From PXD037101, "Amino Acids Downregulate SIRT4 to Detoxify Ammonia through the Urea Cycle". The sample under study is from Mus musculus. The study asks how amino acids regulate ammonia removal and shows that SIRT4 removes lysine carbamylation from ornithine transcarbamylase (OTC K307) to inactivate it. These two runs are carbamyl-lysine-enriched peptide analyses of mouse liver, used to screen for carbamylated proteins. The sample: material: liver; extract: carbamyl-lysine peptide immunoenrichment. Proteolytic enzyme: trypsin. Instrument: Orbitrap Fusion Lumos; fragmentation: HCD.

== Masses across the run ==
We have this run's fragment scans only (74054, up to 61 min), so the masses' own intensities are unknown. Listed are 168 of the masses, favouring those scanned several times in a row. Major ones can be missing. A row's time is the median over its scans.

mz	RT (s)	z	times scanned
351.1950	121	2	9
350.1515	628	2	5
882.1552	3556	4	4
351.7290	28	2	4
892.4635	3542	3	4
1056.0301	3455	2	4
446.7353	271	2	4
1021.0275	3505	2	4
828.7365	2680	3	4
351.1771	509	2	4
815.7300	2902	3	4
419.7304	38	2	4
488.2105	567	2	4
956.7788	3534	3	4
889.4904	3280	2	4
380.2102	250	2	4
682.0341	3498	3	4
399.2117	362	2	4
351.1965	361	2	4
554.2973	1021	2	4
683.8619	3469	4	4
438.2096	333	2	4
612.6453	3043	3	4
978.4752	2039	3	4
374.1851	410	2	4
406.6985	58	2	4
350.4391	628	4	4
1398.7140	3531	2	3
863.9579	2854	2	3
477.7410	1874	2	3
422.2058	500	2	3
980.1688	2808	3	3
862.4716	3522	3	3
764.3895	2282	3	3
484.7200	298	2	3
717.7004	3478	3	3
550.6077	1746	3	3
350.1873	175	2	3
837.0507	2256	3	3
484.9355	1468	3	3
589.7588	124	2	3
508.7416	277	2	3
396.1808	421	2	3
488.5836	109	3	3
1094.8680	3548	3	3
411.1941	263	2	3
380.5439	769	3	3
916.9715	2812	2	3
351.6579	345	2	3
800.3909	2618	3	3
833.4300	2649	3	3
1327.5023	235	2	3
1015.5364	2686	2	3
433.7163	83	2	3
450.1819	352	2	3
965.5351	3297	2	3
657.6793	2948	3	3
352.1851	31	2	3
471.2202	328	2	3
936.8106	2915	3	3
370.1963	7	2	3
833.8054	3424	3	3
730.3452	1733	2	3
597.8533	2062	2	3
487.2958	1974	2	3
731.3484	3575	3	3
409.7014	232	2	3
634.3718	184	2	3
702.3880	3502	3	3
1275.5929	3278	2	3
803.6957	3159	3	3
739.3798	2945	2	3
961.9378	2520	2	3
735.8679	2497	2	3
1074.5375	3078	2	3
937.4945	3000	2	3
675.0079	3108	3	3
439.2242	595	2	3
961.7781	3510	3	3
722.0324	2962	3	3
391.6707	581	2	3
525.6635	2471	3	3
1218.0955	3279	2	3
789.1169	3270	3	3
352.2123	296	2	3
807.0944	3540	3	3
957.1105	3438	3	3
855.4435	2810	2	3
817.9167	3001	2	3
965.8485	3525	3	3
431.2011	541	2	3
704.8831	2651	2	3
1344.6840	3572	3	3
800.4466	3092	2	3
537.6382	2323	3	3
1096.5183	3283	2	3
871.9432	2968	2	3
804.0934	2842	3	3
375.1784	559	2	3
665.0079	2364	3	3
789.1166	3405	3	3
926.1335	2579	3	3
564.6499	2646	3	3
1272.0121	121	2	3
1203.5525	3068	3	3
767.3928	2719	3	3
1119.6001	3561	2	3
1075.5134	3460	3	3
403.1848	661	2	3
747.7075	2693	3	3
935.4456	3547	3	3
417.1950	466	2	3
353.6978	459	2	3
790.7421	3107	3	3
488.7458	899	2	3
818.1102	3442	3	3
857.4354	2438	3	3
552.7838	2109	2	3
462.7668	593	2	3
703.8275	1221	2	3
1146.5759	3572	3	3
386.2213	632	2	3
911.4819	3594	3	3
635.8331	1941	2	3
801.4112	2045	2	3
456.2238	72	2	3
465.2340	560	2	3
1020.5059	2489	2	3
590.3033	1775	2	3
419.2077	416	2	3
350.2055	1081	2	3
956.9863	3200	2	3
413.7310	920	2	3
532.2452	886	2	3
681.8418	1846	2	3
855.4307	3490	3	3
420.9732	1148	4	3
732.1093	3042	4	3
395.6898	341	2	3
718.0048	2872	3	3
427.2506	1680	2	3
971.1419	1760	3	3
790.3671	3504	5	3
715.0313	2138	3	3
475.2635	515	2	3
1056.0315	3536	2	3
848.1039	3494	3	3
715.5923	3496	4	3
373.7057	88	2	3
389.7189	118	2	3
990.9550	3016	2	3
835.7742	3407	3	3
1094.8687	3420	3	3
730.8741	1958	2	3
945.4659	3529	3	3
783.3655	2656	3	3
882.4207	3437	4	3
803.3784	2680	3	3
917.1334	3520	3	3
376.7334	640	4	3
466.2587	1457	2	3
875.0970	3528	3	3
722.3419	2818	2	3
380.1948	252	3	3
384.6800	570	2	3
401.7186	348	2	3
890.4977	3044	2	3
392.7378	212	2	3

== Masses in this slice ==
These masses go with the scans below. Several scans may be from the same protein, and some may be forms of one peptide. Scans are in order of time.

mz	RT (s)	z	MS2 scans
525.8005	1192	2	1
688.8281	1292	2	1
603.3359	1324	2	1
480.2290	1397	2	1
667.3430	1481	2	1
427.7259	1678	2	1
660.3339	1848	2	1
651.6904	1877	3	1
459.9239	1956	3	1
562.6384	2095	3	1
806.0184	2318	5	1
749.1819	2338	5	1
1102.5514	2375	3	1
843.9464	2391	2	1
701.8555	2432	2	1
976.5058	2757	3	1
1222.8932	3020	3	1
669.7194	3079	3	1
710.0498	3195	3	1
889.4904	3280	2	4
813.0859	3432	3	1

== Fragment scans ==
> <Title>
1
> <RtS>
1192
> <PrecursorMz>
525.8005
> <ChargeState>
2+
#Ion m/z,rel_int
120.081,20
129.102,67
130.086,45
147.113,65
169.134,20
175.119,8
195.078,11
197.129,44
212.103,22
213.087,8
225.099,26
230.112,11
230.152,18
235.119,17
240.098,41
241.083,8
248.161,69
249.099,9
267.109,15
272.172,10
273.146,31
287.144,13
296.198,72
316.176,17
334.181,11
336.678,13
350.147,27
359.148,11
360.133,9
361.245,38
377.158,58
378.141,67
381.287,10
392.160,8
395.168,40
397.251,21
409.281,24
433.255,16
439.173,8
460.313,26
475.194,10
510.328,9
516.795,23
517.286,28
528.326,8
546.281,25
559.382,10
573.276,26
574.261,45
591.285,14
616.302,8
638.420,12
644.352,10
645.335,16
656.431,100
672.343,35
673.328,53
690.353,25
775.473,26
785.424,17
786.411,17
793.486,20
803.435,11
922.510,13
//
Suggested sequence: QEHPVVLTK
Est. probability: 99%
Annotated peaks:
147.11: y1
248.16: y2
361.25: y3
460.31: y4
559.38: y5
656.43: y6
793.49: y7
397.25: y7²⁺
395.17: b3
591.29: b5
690.35: b6
803.44: b7
129.10: y1-H2O
130.09: y1-NH3
230.15: y2-H2O
638.42: y6-H2O
240.10: b2-H2O
241.08: b2-NH3
377.16: b3-H2O
378.14: b3-NH3
475.19: b4-NH3
573.28: b5-H2O
574.26: b5-NH3
287.14: b5-H2O²⁺
672.34: b6-H2O
673.33: b6-NH3
336.68: b6-H2O²⁺
785.42: b7-H2O
786.41: b7-NH3
230.11: a2
516.80: parent-H2O²⁺
517.29: parent-NH3²⁺
169.13: internal PV-CO
197.13: internal PV
235.12: internal HP
249.10: internal EH-H2O
267.11: internal EH
296.20: internal PVV
409.28: internal PVVL
433.26: internal HPVV
510.33: internal PVVLT

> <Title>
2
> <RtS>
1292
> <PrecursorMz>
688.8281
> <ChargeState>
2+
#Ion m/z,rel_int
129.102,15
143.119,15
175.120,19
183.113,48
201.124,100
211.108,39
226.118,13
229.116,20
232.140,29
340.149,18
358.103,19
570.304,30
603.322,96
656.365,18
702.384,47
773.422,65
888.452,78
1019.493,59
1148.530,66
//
Suggested sequence: EVEMDAVGK[Carbamidomethyl]EGR
Est. probability: 70%
Annotated peaks:
175.12: y1
232.14: y2
603.32: y5
702.38: y6
773.42: y7
888.45: y8
1019.49: y9
1148.53: y10
229.12: b2
211.11: b2-H2O
340.15: b3-H2O
201.12: a2

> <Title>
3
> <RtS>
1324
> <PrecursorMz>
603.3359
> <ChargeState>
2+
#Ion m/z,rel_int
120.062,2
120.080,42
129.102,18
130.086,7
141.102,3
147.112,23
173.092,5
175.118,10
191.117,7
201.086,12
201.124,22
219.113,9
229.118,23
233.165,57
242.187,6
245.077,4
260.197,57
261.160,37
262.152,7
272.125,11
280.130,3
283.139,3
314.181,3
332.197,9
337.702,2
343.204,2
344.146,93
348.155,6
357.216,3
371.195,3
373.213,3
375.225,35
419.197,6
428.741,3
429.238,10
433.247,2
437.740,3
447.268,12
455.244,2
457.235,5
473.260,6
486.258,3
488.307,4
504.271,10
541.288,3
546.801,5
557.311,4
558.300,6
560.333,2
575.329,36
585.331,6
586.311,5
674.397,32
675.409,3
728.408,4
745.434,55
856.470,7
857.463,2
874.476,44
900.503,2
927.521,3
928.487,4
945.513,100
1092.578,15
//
Suggested sequence: LFAEAVQK[Carbamidomethyl]SR
Est. probability: 90%
Annotated peaks:
175.12: y1
262.15: y2
447.27: y3
575.33: y4
674.40: y5
337.70: y5²⁺
745.43: y6
874.48: y7
437.74: y7²⁺
945.51: y8
473.26: y8²⁺
1092.58: y9
546.80: y9²⁺
261.16: b2
332.20: b3
557.31: y4-H2O
558.30: y4-NH3
728.41: y6-NH3
856.47: y7-H2O
428.74: y7-H2O²⁺
928.49: y8-NH3
314.18: b3-H2O
233.17: a2
173.09: internal AE-CO
191.12: internal FA-CO
201.09: internal AE
219.11: internal FA
272.13: internal AEA
348.16: internal FAE
371.20: internal AEAV
419.20: internal FAEA
120.08: immonium F

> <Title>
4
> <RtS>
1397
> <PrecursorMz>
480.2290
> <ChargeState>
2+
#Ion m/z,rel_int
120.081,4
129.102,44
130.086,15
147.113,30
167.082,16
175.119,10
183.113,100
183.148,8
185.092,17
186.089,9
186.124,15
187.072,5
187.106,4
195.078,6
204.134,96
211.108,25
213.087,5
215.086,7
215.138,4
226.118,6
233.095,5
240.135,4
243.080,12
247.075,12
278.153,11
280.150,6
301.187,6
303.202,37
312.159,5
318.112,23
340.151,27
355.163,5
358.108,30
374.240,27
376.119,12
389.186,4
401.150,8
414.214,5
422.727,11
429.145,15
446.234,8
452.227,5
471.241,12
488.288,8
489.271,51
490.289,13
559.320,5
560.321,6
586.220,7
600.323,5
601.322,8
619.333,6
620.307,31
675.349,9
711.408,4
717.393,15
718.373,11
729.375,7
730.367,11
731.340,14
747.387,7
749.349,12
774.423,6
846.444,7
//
Suggested sequence: E[Dehydrated]VEMDAVGK
Est. probability: 70%
Not ruled out: EVE[Dehydrated]MDAVGK, probability 20%
Annotated peaks, assuming the first:
147.11: y1
204.13: y2
303.20: y3
374.24: y4
489.27: y5
620.31: y6
749.35: y7
211.11: b2
340.15: b3
586.22: b5
129.10: y1-H2O
130.09: y1-NH3
186.12: y2-H2O
187.11: y2-NH3
731.34: y7-H2O
183.11: a2
312.16: a3
187.07: internal DA
247.08: internal MD
318.11: internal MDA
358.11: internal EMD-H2O
376.12: internal EMD

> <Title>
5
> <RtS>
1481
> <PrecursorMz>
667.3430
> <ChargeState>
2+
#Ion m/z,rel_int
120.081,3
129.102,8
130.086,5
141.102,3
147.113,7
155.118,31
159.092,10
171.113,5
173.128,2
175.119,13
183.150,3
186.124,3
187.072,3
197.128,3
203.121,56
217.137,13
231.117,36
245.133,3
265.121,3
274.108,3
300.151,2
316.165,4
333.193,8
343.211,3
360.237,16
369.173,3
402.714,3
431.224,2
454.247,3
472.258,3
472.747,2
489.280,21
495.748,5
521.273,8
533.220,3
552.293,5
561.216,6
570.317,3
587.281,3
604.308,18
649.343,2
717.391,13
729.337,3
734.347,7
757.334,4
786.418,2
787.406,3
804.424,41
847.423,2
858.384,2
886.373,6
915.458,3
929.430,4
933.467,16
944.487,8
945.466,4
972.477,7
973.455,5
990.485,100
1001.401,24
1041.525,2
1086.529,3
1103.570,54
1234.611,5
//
Suggested sequence: VMIGESIDEK[Carbamidomethyl]R
Est. probability: 75%
Annotated peaks:
175.12: y1
360.24: y2
489.28: y3
604.31: y4
717.39: y5
804.42: y6
402.71: y6²⁺
933.47: y7
990.49: y8
495.75: y8²⁺
1103.57: y9
552.29: y9²⁺
1234.61: y10
231.12: b2
343.21: y2-NH3
472.26: y3-NH3
587.28: y4-NH3
786.42: y6-H2O
915.46: y7-H2O
972.48: y8-H2O
973.46: y8-NH3
203.12: a2
171.11: internal IG
187.07: internal GE
217.14: internal MI-CO
245.13: internal MI

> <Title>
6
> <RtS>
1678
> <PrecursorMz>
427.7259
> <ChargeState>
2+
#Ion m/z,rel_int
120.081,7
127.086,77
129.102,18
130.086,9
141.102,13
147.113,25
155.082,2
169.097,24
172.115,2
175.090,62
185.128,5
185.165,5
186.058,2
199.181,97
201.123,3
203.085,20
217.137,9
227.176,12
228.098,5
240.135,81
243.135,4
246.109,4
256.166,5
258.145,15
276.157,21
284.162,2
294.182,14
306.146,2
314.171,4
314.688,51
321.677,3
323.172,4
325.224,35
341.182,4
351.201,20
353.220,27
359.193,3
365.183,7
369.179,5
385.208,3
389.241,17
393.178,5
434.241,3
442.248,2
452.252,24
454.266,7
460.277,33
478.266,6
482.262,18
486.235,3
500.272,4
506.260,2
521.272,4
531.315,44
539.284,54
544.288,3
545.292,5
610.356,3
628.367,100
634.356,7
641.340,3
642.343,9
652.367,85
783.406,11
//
Suggested sequence: AMLSTGFK
Est. probability: 99%
Annotated peaks:
147.11: y1
294.18: y2
351.20: y3
452.25: y4
539.28: y5
652.37: y6
783.41: y7
203.09: b2
129.10: y1-H2O
130.09: y1-NH3
434.24: y4-H2O
521.27: y5-H2O
634.36: y6-H2O
486.24: b5-H2O
175.09: a2
228.10: internal STG-H2O
246.11: internal STG
306.15: internal TGF
359.19: internal LSTG
393.18: internal STGF
120.08: immonium F

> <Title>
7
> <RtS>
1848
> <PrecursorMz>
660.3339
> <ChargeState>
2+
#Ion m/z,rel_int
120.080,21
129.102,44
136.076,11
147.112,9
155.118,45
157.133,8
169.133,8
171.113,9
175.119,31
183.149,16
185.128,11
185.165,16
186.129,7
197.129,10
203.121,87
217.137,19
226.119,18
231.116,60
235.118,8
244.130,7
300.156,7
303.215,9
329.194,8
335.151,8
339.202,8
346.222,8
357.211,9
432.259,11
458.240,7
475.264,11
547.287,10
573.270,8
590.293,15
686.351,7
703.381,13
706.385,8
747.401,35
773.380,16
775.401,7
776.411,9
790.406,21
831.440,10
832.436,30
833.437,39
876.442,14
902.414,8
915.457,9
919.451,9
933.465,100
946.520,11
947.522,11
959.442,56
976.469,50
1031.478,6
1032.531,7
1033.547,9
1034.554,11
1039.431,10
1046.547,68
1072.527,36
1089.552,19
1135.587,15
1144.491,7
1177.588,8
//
Suggested sequence: VMIGESIDEK[Carbamyl]R
Est. probability: 90%
Annotated peaks:
175.12: y1
346.22: y2
475.26: y3
590.29: y4
703.38: y5
790.41: y6
919.45: y7
976.47: y8
1089.55: y9
231.12: b2
573.27: b10²⁺
329.19: y2-NH3
458.24: y3-NH3
686.35: y5-NH3
773.38: y6-NH3
902.41: y7-NH3
959.44: y8-NH3
1072.53: y9-NH3
203.12: a2
300.16: internal IGE

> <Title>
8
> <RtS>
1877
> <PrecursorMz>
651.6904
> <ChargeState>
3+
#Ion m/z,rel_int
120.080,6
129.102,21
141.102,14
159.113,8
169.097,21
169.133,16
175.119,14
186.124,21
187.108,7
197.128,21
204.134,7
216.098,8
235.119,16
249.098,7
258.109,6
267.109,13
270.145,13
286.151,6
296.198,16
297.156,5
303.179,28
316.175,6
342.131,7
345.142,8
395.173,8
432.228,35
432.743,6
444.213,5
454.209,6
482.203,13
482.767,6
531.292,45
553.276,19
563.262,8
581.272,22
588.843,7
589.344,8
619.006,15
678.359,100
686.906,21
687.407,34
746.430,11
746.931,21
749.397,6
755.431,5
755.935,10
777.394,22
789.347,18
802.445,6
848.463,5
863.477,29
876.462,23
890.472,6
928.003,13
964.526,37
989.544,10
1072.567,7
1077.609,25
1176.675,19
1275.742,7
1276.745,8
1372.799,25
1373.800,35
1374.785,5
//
Suggested sequence: VSQEHPVVLTK[Carbamidomethyl]FVEGAR
Est. probability: 90%
Annotated peaks:
175.12: y1
303.18: y3
432.23: y4
531.29: y5
678.36: y6
863.48: y7
964.53: y8
482.77: y8²⁺
1077.61: y9
1176.68: y10
588.84: y10²⁺
1275.74: y11
1372.80: y12
686.91: y12²⁺
755.43: y13²⁺
187.11: b2
444.21: b4
581.27: b5
777.39: b7
876.46: b8
989.54: b9
286.15: y3-NH3
746.43: y13-H2O²⁺
169.10: b2-H2O
297.16: b3-H2O
563.26: b5-H2O
159.11: a2
553.28: a5
749.40: a7
848.46: a8
169.13: internal PV-CO
197.13: internal PV
216.10: internal SQ
235.12: internal HP
249.10: internal EH-H2O
258.11: internal QE
267.11: internal EH
296.20: internal PVV
345.14: internal SQE
482.20: internal SQEH
120.08: immonium F
589.34: y10²⁺ M+1
687.41: y12²⁺ M+1
755.94: y13²⁺ M+1
1276.75: y11 M+1
1373.80: y12 M+1

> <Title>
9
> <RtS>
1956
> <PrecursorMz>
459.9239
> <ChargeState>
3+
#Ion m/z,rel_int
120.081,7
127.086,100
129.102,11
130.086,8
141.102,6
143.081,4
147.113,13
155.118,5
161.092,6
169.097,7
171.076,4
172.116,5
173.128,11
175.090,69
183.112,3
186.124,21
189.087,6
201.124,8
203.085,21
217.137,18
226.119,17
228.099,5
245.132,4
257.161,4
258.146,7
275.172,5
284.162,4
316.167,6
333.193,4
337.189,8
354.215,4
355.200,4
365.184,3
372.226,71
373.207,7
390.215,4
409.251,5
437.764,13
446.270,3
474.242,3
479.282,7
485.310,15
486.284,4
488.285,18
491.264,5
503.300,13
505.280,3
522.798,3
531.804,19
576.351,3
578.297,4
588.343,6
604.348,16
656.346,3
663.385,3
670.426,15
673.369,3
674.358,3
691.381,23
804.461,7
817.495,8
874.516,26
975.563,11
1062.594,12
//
Relative to scan 6, the neutral mass is about 523.31 Da heavier. Shared peaks include that scan's b2 and y1. Moved by the same mass: that scan's y2 to 817.50 (y6 here), y3 to 874.52 (y7 here), y4 to 975.56 (y8 here), y5 to 1062.59 (y9 here).
Suggested sequence: AMLSTGFK[Carbamidomethyl]IPQK
Est. probability: 90%
Annotated peaks:
147.11: y1
275.17: y2
372.23: y3
485.31: y4
670.43: y5
817.50: y6
409.25: y6²⁺
874.52: y7
437.76: y7²⁺
975.56: y8
488.29: y8²⁺
1062.59: y9
531.80: y9²⁺
588.34: y10²⁺
203.09: b2
316.17: b3
129.10: y1-H2O
130.09: y1-NH3
257.16: y2-H2O
258.15: y2-NH3
354.22: y3-H2O
355.20: y3-NH3
479.28: y8-H2O²⁺
522.80: y9-H2O²⁺
175.09: a2
161.09: internal ST-CO
171.08: internal ST-H2O
173.13: internal LS-CO
183.11: internal LS-H2O
189.09: internal ST
201.12: internal LS
217.14: internal ML-CO
226.12: internal PQ
245.13: internal ML
333.19: internal FK[Carbamidomethyl]
390.22: internal GFK[Carbamidomethyl]
491.26: internal TGFK[Carbamidomethyl]
503.30: internal GFK[Carbamidomethyl]I
120.08: immonium F

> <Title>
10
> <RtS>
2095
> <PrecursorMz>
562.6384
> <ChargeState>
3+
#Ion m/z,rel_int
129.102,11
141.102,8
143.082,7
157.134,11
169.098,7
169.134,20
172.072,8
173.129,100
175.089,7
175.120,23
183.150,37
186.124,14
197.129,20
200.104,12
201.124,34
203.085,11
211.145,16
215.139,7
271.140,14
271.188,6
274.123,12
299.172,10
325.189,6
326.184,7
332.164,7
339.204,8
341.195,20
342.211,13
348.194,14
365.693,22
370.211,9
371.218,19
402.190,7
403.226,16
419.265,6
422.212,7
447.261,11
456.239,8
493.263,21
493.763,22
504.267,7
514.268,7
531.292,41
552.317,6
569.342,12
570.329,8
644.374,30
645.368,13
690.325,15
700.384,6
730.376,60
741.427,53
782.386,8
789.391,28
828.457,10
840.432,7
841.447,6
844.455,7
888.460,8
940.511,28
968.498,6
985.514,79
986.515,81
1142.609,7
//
Suggested sequence: NGVK[Carbamidomethyl]IMGTSPLQIDR
Est. probability: 75%
Annotated peaks:
175.12: y1
403.23: y3
531.29: y4
644.37: y5
741.43: y6
371.22: y6²⁺
828.46: y7
986.52: y9
493.76: y9²⁺
172.07: b2
271.14: b3
569.34: b5
700.38: b6
514.27: y4-NH3
552.32: b5-NH3
840.43: b8-H2O
339.20: internal PLQ

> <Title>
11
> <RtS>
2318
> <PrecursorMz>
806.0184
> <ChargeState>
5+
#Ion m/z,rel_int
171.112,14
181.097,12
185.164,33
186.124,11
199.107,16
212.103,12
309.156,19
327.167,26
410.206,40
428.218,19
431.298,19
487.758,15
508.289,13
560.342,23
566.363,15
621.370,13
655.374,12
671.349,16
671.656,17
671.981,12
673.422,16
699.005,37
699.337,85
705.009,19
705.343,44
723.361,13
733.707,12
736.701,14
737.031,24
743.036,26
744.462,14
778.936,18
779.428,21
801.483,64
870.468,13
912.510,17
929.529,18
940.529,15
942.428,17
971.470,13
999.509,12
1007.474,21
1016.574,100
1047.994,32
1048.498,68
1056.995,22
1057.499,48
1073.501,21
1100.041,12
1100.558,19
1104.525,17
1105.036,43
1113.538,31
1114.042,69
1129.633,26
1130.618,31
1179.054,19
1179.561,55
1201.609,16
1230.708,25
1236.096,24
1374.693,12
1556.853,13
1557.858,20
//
Suggested sequence: VISHAISEHVEDAGVHSGDATLMLPTQTISQGAIEK[Carbamidomethyl]VK
Est. probability: 25%
Not ruled out: VISHAISEHVEDAGVHSGDATLMLPTQTISQGAIEKVK[Carbamidomethyl], probability 15%
Annotated peaks, assuming the first:
431.30: y3
560.34: y4
673.42: y5
744.46: y6
801.48: y7
929.53: y8
1016.57: y9
1230.71: y11
1556.85: y14
778.94: y14²⁺
508.29: b5
621.37: b6
487.76: b9²⁺
723.36: b14²⁺
1057.00: b21²⁺
705.01: b21³⁺
1113.54: b22²⁺
1179.05: b23²⁺
912.51: y8-NH3
1047.99: b21-H2O²⁺
1104.53: b22-H2O²⁺
185.16: a2
309.16: internal PTQ-H2O
327.17: internal PTQ
705.34: b21³⁺ M+1
1048.50: b21-H2O²⁺ M+1
1057.50: b21²⁺ M+1
1105.04: b22-H2O²⁺ M+1
1114.04: b22²⁺ M+1
1557.86: y14 M+1

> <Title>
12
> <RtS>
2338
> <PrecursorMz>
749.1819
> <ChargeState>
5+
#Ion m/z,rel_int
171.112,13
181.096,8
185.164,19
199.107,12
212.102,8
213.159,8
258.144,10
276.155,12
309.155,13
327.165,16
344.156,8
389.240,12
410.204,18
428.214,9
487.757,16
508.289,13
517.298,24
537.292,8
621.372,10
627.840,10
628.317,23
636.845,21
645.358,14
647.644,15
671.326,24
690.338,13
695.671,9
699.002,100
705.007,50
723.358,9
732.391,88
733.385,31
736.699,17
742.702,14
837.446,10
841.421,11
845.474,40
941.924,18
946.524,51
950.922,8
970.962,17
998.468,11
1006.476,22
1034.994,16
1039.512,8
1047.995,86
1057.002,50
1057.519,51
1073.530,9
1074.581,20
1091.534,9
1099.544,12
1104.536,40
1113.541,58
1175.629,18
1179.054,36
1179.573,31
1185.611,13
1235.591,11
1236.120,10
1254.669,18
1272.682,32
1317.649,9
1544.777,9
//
Suggested sequence: VISHAISEHVEDAGVHSGDATLMLPTQTISQGAIEK
Est. probability: 99%
Annotated peaks:
276.16: y2
389.24: y3
517.30: y5
645.36: y6
732.39: y7
845.47: y8
946.52: y9
1074.58: y10
1175.63: y11
1272.68: y12
636.85: y12²⁺
733.39: y21³⁺
213.16: b2
508.29: b5
621.37: b6
837.45: b8
487.76: b9²⁺
537.29: b10²⁺
1317.65: b12
723.36: b14²⁺
1544.78: b15
841.42: b16²⁺
970.96: b19²⁺
647.64: b19³⁺
1006.48: b20²⁺
671.33: b20³⁺
1057.00: b21²⁺
705.01: b21³⁺
1113.54: b22²⁺
742.70: b22³⁺
1179.05: b23²⁺
258.14: y2-H2O
1254.67: y12-H2O
627.84: y12-H2O²⁺
1048.00: b21-H2O²⁺
1104.54: b22-H2O²⁺
185.16: a2
171.11: internal PT-CO
181.10: internal PT-H2O
199.11: internal PT
309.16: internal PTQ-H2O
327.17: internal PTQ
344.16: internal SQGA
428.21: internal PTQT

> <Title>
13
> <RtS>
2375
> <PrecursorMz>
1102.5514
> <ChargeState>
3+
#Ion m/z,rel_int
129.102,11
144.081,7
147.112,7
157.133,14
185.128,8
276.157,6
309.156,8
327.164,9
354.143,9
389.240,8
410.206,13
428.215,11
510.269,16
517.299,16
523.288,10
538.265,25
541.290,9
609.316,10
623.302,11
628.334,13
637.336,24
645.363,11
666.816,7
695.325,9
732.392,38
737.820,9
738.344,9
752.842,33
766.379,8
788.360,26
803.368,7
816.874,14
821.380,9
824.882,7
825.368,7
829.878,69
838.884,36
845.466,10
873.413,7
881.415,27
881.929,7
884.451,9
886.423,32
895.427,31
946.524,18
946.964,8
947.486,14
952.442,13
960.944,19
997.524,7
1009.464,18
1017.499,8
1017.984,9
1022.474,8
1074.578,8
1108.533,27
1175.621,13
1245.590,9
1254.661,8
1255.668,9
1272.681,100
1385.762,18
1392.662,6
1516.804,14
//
Against scan 12, the neutral mass is about 436.24 Da lighter. The peaks in common include scan 12's y5, y6, y7, y8, y9, y10, y11 and y12. Moved by the same mass, divided by the ion's charge: scan 12's b6 to 185.13 (b2 here), b12 to 881.42 (b8 here), b15 to 1108.53 (b11 here), b16²⁺ to 623.30 (b12²⁺ here), b19²⁺ to 752.84 (b15²⁺ here).
Suggested sequence: AISEHVEDAGVHSGDATLMLPTQTISQGAIEK
Est. probability: 99%
Annotated peaks:
147.11: y1
276.16: y2
389.24: y3
517.30: y5
645.36: y6
732.39: y7
845.47: y8
946.52: y9
1074.58: y10
1175.62: y11
1272.68: y12
1385.76: y13
1516.80: y14
185.13: b2
538.27: b5
637.34: b6
766.38: b7
881.42: b8
952.44: b9
1009.46: b10
1108.53: b11
1245.59: b12
623.30: b12²⁺
666.82: b13²⁺
695.33: b14²⁺
752.84: b15²⁺
788.36: b16²⁺
838.88: b17²⁺
895.43: b18²⁺
960.94: b19²⁺
1017.50: b20²⁺
129.10: y1-H2O
628.33: y6-NH3
1254.66: y12-H2O
1255.67: y12-NH3
829.88: b17-H2O²⁺
886.42: b18-H2O²⁺
157.13: a2
510.27: a5
354.14: internal SEH
428.22: internal PTQT

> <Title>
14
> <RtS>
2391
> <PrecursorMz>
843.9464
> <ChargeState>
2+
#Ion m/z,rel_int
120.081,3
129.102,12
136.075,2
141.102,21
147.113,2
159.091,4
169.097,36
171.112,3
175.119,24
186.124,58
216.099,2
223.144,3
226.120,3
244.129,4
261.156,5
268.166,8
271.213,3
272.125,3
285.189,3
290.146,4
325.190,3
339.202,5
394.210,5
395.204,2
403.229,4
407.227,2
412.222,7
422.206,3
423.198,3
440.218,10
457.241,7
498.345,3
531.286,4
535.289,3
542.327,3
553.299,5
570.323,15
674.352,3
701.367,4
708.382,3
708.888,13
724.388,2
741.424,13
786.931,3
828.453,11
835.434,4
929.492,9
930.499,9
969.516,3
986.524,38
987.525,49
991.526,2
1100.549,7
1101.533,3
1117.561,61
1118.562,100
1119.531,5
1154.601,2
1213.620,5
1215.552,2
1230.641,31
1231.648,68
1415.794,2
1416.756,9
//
Suggested sequence: NGVK[Carboxymethyl]IMGTSPLQIDR
Est. probability: 75%
Annotated peaks:
175.12: y1
290.15: y2
403.23: y3
531.29: y4
741.42: y6
828.45: y7
929.49: y8
986.52: y9
1117.56: y10
1230.64: y11
1416.76: y12
708.89: y12²⁺
786.93: y14²⁺
457.24: b4
570.32: b5
701.37: b6
724.39: y6-NH3
969.52: y9-NH3
1100.55: y10-NH3
1213.62: y11-NH3
440.22: b4-NH3
553.30: b5-NH3
542.33: a5
835.43: parent-NH3²⁺
339.20: internal PLQ
930.50: y8 M+1

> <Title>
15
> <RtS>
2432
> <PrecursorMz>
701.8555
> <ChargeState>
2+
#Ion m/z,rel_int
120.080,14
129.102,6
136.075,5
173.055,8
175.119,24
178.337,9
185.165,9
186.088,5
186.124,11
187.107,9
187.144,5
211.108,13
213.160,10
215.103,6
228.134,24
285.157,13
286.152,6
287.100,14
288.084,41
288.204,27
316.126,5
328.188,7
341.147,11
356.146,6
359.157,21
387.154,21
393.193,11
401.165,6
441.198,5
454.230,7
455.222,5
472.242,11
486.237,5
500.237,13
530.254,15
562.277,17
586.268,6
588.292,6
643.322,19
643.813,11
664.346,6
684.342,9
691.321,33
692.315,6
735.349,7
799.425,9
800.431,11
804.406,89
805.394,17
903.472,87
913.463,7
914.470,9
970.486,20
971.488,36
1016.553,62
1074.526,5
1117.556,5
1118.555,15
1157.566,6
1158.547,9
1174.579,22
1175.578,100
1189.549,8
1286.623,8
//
Suggested sequence: GN[Deamidated]DVLVIEC[Carbamidomethyl]NLR
Est. probability: 98%
Annotated peaks:
175.12: y1
288.20: y2
562.28: y4
691.32: y5
804.41: y6
903.47: y7
1016.55: y8
173.06: b2
288.08: b3
387.15: b4
500.24: b5
359.16: a4
472.24: a5
185.17: internal VL-CO
187.11: internal DV-CO
213.16: internal VL
215.10: internal DV
228.13: internal NL
328.19: internal DVL

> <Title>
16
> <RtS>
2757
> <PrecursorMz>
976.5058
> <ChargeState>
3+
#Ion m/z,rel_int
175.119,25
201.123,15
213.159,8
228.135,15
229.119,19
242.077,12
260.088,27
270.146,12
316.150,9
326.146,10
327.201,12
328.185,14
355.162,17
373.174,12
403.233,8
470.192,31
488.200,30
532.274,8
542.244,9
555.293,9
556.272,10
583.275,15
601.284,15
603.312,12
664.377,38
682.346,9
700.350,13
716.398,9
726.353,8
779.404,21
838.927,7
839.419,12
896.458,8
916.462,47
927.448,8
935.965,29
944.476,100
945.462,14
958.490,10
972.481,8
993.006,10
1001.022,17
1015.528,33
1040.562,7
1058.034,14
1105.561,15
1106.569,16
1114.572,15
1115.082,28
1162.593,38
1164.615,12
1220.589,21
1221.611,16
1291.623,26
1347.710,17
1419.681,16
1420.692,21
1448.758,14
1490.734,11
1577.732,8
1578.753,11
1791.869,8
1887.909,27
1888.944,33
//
Suggested sequence: DGSIDLVINLPNNNTK[Carbamidomethyl]FVHDNYVIR
Est. probability: 75%
Annotated peaks:
175.12: y1
664.38: y5
779.40: y6
916.46: y7
1015.53: y8
1162.59: y9
1347.71: y10
1448.76: y11
838.93: y13²⁺
944.48: y15²⁺
1001.02: y16²⁺
1058.03: y17²⁺
1114.57: y18²⁺
260.09: b3
373.17: b4
488.20: b5
601.28: b6
700.35: b7
1040.56: b10
935.97: y15-NH3²⁺
1105.56: y18-H2O²⁺
242.08: b3-H2O
355.16: b4-H2O
470.19: b5-H2O
583.28: b6-H2O
682.35: b7-H2O
201.12: internal SI
213.16: internal LV
228.14: internal IN
229.12: internal ID
316.15: internal SID
326.15: internal PNN
327.20: internal VIN
328.19: internal DLV
726.35: internal PNNNTK[Carbamidomethyl]
1115.08: y18²⁺ M+1

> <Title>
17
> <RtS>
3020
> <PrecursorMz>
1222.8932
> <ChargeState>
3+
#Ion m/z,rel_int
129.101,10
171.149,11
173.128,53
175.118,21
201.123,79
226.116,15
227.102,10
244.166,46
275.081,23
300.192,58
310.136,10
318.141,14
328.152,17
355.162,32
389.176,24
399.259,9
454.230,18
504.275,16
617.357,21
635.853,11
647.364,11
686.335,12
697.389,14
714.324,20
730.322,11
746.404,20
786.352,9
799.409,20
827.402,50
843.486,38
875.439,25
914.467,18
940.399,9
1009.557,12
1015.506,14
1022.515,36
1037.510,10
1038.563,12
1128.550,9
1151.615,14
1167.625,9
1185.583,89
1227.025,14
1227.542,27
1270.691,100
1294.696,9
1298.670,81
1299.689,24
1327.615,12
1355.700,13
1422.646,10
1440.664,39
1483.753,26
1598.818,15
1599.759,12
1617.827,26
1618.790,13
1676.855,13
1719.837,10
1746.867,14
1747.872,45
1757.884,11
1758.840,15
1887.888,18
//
Suggested sequence: TVVVNC[Carbamidomethyl]NPETVSTDFDEC[Carbamidomethyl]DK[Carboxymethyl]LYFEELSLER
Est. probability: 65%
Annotated peaks:
175.12: y1
504.28: y4
617.36: y5
746.40: y6
875.44: y7
1022.52: y8
1185.58: y9
1298.67: y10
1599.76: y12
1227.54: y19²⁺
1327.62: y21²⁺
1440.66: y23²⁺
201.12: b2
300.19: b3
399.26: b4
173.13: a2
328.15: internal PET

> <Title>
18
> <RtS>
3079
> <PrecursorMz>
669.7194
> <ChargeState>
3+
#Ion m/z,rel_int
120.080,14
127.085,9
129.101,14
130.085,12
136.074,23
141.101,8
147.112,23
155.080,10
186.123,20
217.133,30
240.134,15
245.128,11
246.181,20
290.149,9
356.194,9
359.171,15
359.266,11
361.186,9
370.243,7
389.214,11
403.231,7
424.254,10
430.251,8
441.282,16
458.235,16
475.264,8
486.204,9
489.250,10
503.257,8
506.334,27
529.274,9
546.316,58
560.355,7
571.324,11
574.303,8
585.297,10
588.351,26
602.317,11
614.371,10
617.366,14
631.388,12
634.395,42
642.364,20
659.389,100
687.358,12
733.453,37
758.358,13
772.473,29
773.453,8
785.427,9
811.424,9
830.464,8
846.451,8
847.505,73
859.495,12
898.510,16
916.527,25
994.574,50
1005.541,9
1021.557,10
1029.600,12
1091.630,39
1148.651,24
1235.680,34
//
Suggested sequence: IAK[Carbamidomethyl]AFAISGPFNVQFLVK
Est. probability: 50%
Not ruled out: [Carbamidomethyl]-IAKAFAISGPFNVQFLVK, probability 25%
Annotated peaks, assuming the first:
147.11: y1
246.18: y2
359.27: y3
506.33: y4
634.40: y5
847.51: y7
424.25: y7²⁺
994.57: y8
1091.63: y9
546.32: y9²⁺
1148.65: y10
1235.68: y11
370.24: b3
441.28: b4
588.35: b5
659.39: b6
772.47: b7
430.25: b8²⁺
916.53: b9
129.10: y1-H2O
130.09: y1-NH3
617.37: y5-NH3
571.32: b5-NH3
642.36: b6-NH3
898.51: b9-H2O
560.36: a5
127.09: internal GP-CO
155.08: internal GP
217.13: internal PF-CO
245.13: internal PF
290.15: internal AFA
359.17: internal PFN
361.19: internal FNV
475.26: internal AK[Carbamidomethyl]AF
120.08: immonium F

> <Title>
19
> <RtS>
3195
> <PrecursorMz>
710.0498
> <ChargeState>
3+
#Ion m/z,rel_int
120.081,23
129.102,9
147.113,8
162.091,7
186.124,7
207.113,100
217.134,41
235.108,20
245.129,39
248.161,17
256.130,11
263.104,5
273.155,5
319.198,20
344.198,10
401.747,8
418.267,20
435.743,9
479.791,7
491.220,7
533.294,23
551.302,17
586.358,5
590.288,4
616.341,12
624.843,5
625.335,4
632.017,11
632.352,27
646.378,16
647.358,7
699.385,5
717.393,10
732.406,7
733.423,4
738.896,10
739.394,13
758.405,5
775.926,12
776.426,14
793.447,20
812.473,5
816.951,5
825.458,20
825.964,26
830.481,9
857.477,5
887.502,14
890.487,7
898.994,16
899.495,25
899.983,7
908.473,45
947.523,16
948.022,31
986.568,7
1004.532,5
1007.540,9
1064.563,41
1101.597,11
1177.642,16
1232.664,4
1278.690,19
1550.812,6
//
Suggested sequence: SFPFVSK[Carbamidomethyl]TLGVDFIDVATK
Est. probability: 90%
Annotated peaks:
147.11: y1
248.16: y2
319.20: y3
418.27: y4
533.29: y5
646.38: y6
793.45: y7
908.47: y8
1007.54: y9
1177.64: y11
1278.69: y12
732.41: y13²⁺
775.93: y14²⁺
825.46: y15²⁺
898.99: y16²⁺
947.52: y17²⁺
632.02: y17³⁺
235.11: b2
129.10: y1-H2O
776.43: y7-NH3
816.95: y15-NH3²⁺
890.49: y16-NH3²⁺
207.11: a2
217.13: internal FP-CO
245.13: internal FP
263.10: internal DF
273.16: internal SK[Carbamidomethyl]
344.20: internal PFV
717.39: internal PFVSK[Carbamidomethyl]T
120.08: immonium F
825.96: y15²⁺ M+1
899.50: y16²⁺ M+1
948.02: y17²⁺ M+1

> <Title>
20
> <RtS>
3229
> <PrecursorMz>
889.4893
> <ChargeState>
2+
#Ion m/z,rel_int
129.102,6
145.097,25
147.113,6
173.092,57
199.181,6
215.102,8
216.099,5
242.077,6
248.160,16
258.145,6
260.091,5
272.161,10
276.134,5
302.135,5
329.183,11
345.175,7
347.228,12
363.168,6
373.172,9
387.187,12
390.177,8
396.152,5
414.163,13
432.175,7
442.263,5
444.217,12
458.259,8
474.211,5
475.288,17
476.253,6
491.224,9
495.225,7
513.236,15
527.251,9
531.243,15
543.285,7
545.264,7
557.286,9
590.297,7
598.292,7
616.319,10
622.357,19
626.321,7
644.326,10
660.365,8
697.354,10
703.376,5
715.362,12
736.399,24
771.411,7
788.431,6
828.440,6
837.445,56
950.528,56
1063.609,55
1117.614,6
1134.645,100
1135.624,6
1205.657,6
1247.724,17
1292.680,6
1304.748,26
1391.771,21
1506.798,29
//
Suggested sequence: TAVDSGIALLTNFQVTK
Est. probability: 99%
Annotated peaks:
147.11: y1
248.16: y2
347.23: y3
475.29: y4
622.36: y5
736.40: y6
837.45: y7
950.53: y8
1063.61: y9
1134.65: y10
1247.72: y11
1304.75: y12
1391.77: y13
1506.80: y14
173.09: b2
272.16: b3
387.19: b4
474.21: b5
531.24: b6
644.33: b7
715.36: b8
828.44: b9
129.10: y1-H2O
458.26: y4-NH3
1117.61: y10-NH3
513.24: b6-H2O
626.32: b7-H2O
697.35: b8-H2O
145.10: a2
215.10: internal VD
216.10: internal TN
258.15: internal SGI
276.13: internal FQ
302.14: internal VDS
329.18: internal LTN
363.17: internal TNF
373.17: internal AVDS
390.18: internal NFQ
442.26: internal LLTN
476.25: internal LTNF
491.22: internal TNFQ

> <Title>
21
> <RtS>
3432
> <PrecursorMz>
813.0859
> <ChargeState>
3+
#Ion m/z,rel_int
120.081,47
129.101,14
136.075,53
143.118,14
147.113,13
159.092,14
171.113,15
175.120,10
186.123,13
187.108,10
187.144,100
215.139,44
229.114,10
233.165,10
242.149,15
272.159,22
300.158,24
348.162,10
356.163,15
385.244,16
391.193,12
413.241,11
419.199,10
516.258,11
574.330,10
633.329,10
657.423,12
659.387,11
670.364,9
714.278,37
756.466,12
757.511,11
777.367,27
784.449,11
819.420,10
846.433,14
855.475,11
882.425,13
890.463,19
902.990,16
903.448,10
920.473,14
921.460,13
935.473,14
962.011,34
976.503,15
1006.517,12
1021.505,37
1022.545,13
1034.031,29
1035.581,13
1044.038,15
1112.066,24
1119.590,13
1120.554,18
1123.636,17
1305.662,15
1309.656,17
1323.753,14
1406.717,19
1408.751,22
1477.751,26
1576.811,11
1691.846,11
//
Suggested sequence: TLGVDFIDVATK[Carbamidomethyl]VMIGESIDEK
Est. probability: 90%
Annotated peaks:
147.11: y1
777.37: y7
890.46: y8
1021.51: y9
1120.55: y10
1305.66: y11
1406.72: y12
1477.75: y13
1576.81: y14
1691.85: y15
846.43: y15²⁺
976.50: y17²⁺
1034.03: y18²⁺
1112.07: y20²⁺
215.14: b2
272.16: b3
633.33: b6
129.10: y1-H2O
187.14: a2
143.12: internal LG-CO
171.11: internal LG
300.16: internal IGE
120.08: immonium F

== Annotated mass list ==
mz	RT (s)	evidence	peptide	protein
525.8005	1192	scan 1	QEHPVVLTK	Cps1
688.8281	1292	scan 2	EVEMDAVGK[Carbamidomethyl]EGR (uncertain)	Cps1, if the peptide is right
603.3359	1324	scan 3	LFAEAVQK[Carbamidomethyl]SR	Cps1
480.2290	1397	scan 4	E[Dehydrated]VEMDAVGK (site uncertain)	Cps1
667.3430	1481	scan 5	VMIGESIDEK[Carbamidomethyl]R (uncertain)	Cps1, if the peptide is right
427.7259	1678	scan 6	AMLSTGFK	Cps1 (or a close relative)
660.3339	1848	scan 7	VMIGESIDEK[Carbamyl]R	Cps1
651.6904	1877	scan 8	VSQEHPVVLTK[Carbamidomethyl]FVEGAR	Cps1
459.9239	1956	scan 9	AMLSTGFK[Carbamidomethyl]IPQK	Cps1
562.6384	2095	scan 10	NGVK[Carbamidomethyl]IMGTSPLQIDR (uncertain)	Cps1, if the peptide is right
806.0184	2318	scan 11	VISHAISEHVEDAGVHSGDATLMLPTQTISQGAIEK[Carbamidomethyl]VK (only a guess)	Cps1, if the peptide is right
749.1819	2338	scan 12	VISHAISEHVEDAGVHSGDATLMLPTQTISQGAIEK	Cps1
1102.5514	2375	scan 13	AISEHVEDAGVHSGDATLMLPTQTISQGAIEK	Cps1
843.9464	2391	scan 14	NGVK[Carboxymethyl]IMGTSPLQIDR (uncertain)	Cps1, if the peptide is right
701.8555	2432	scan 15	GN[Deamidated]DVLVIEC[Carbamidomethyl]NLR	Cps1
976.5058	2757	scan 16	DGSIDLVINLPNNNTK[Carbamidomethyl]FVHDNYVIR (uncertain)	Cps1, if the peptide is right
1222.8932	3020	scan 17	TVVVNC[Carbamidomethyl]NPETVSTDFDEC[Carbamidomethyl]DK[Carboxymethyl]LYFEELSLER (uncertain)	Cps1, if the peptide is right
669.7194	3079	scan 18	IAK[Carbamidomethyl]AFAISGPFNVQFLVK (only a guess)	Cps1, if the peptide is right
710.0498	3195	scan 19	SFPFVSK[Carbamidomethyl]TLGVDFIDVATK	Cps1
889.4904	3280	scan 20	TAVDSGIALLTNFQVTK	Cps1
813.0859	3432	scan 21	TLGVDFIDVATK[Carbamidomethyl]VMIGESIDEK	Cps1

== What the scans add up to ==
- Scans 1, 3, 4, 6, 7, 8, 9, 12, 13, 15, 19, 20 and 21: 13 peptides of Carbamoyl-phosphate synthase [ammonia], mitochondrial (Cps1, Q8C196). These scans cover residues 1158-1183, 1187-1222, 1248-1259, 1263-1292, 1349-1360 and 1455-1481 of its 1500 residues. 1 of the peptides could also come from a close relative. Scans 2, 5, 10, 11, 14, 16, 17 and 18 may belong here too.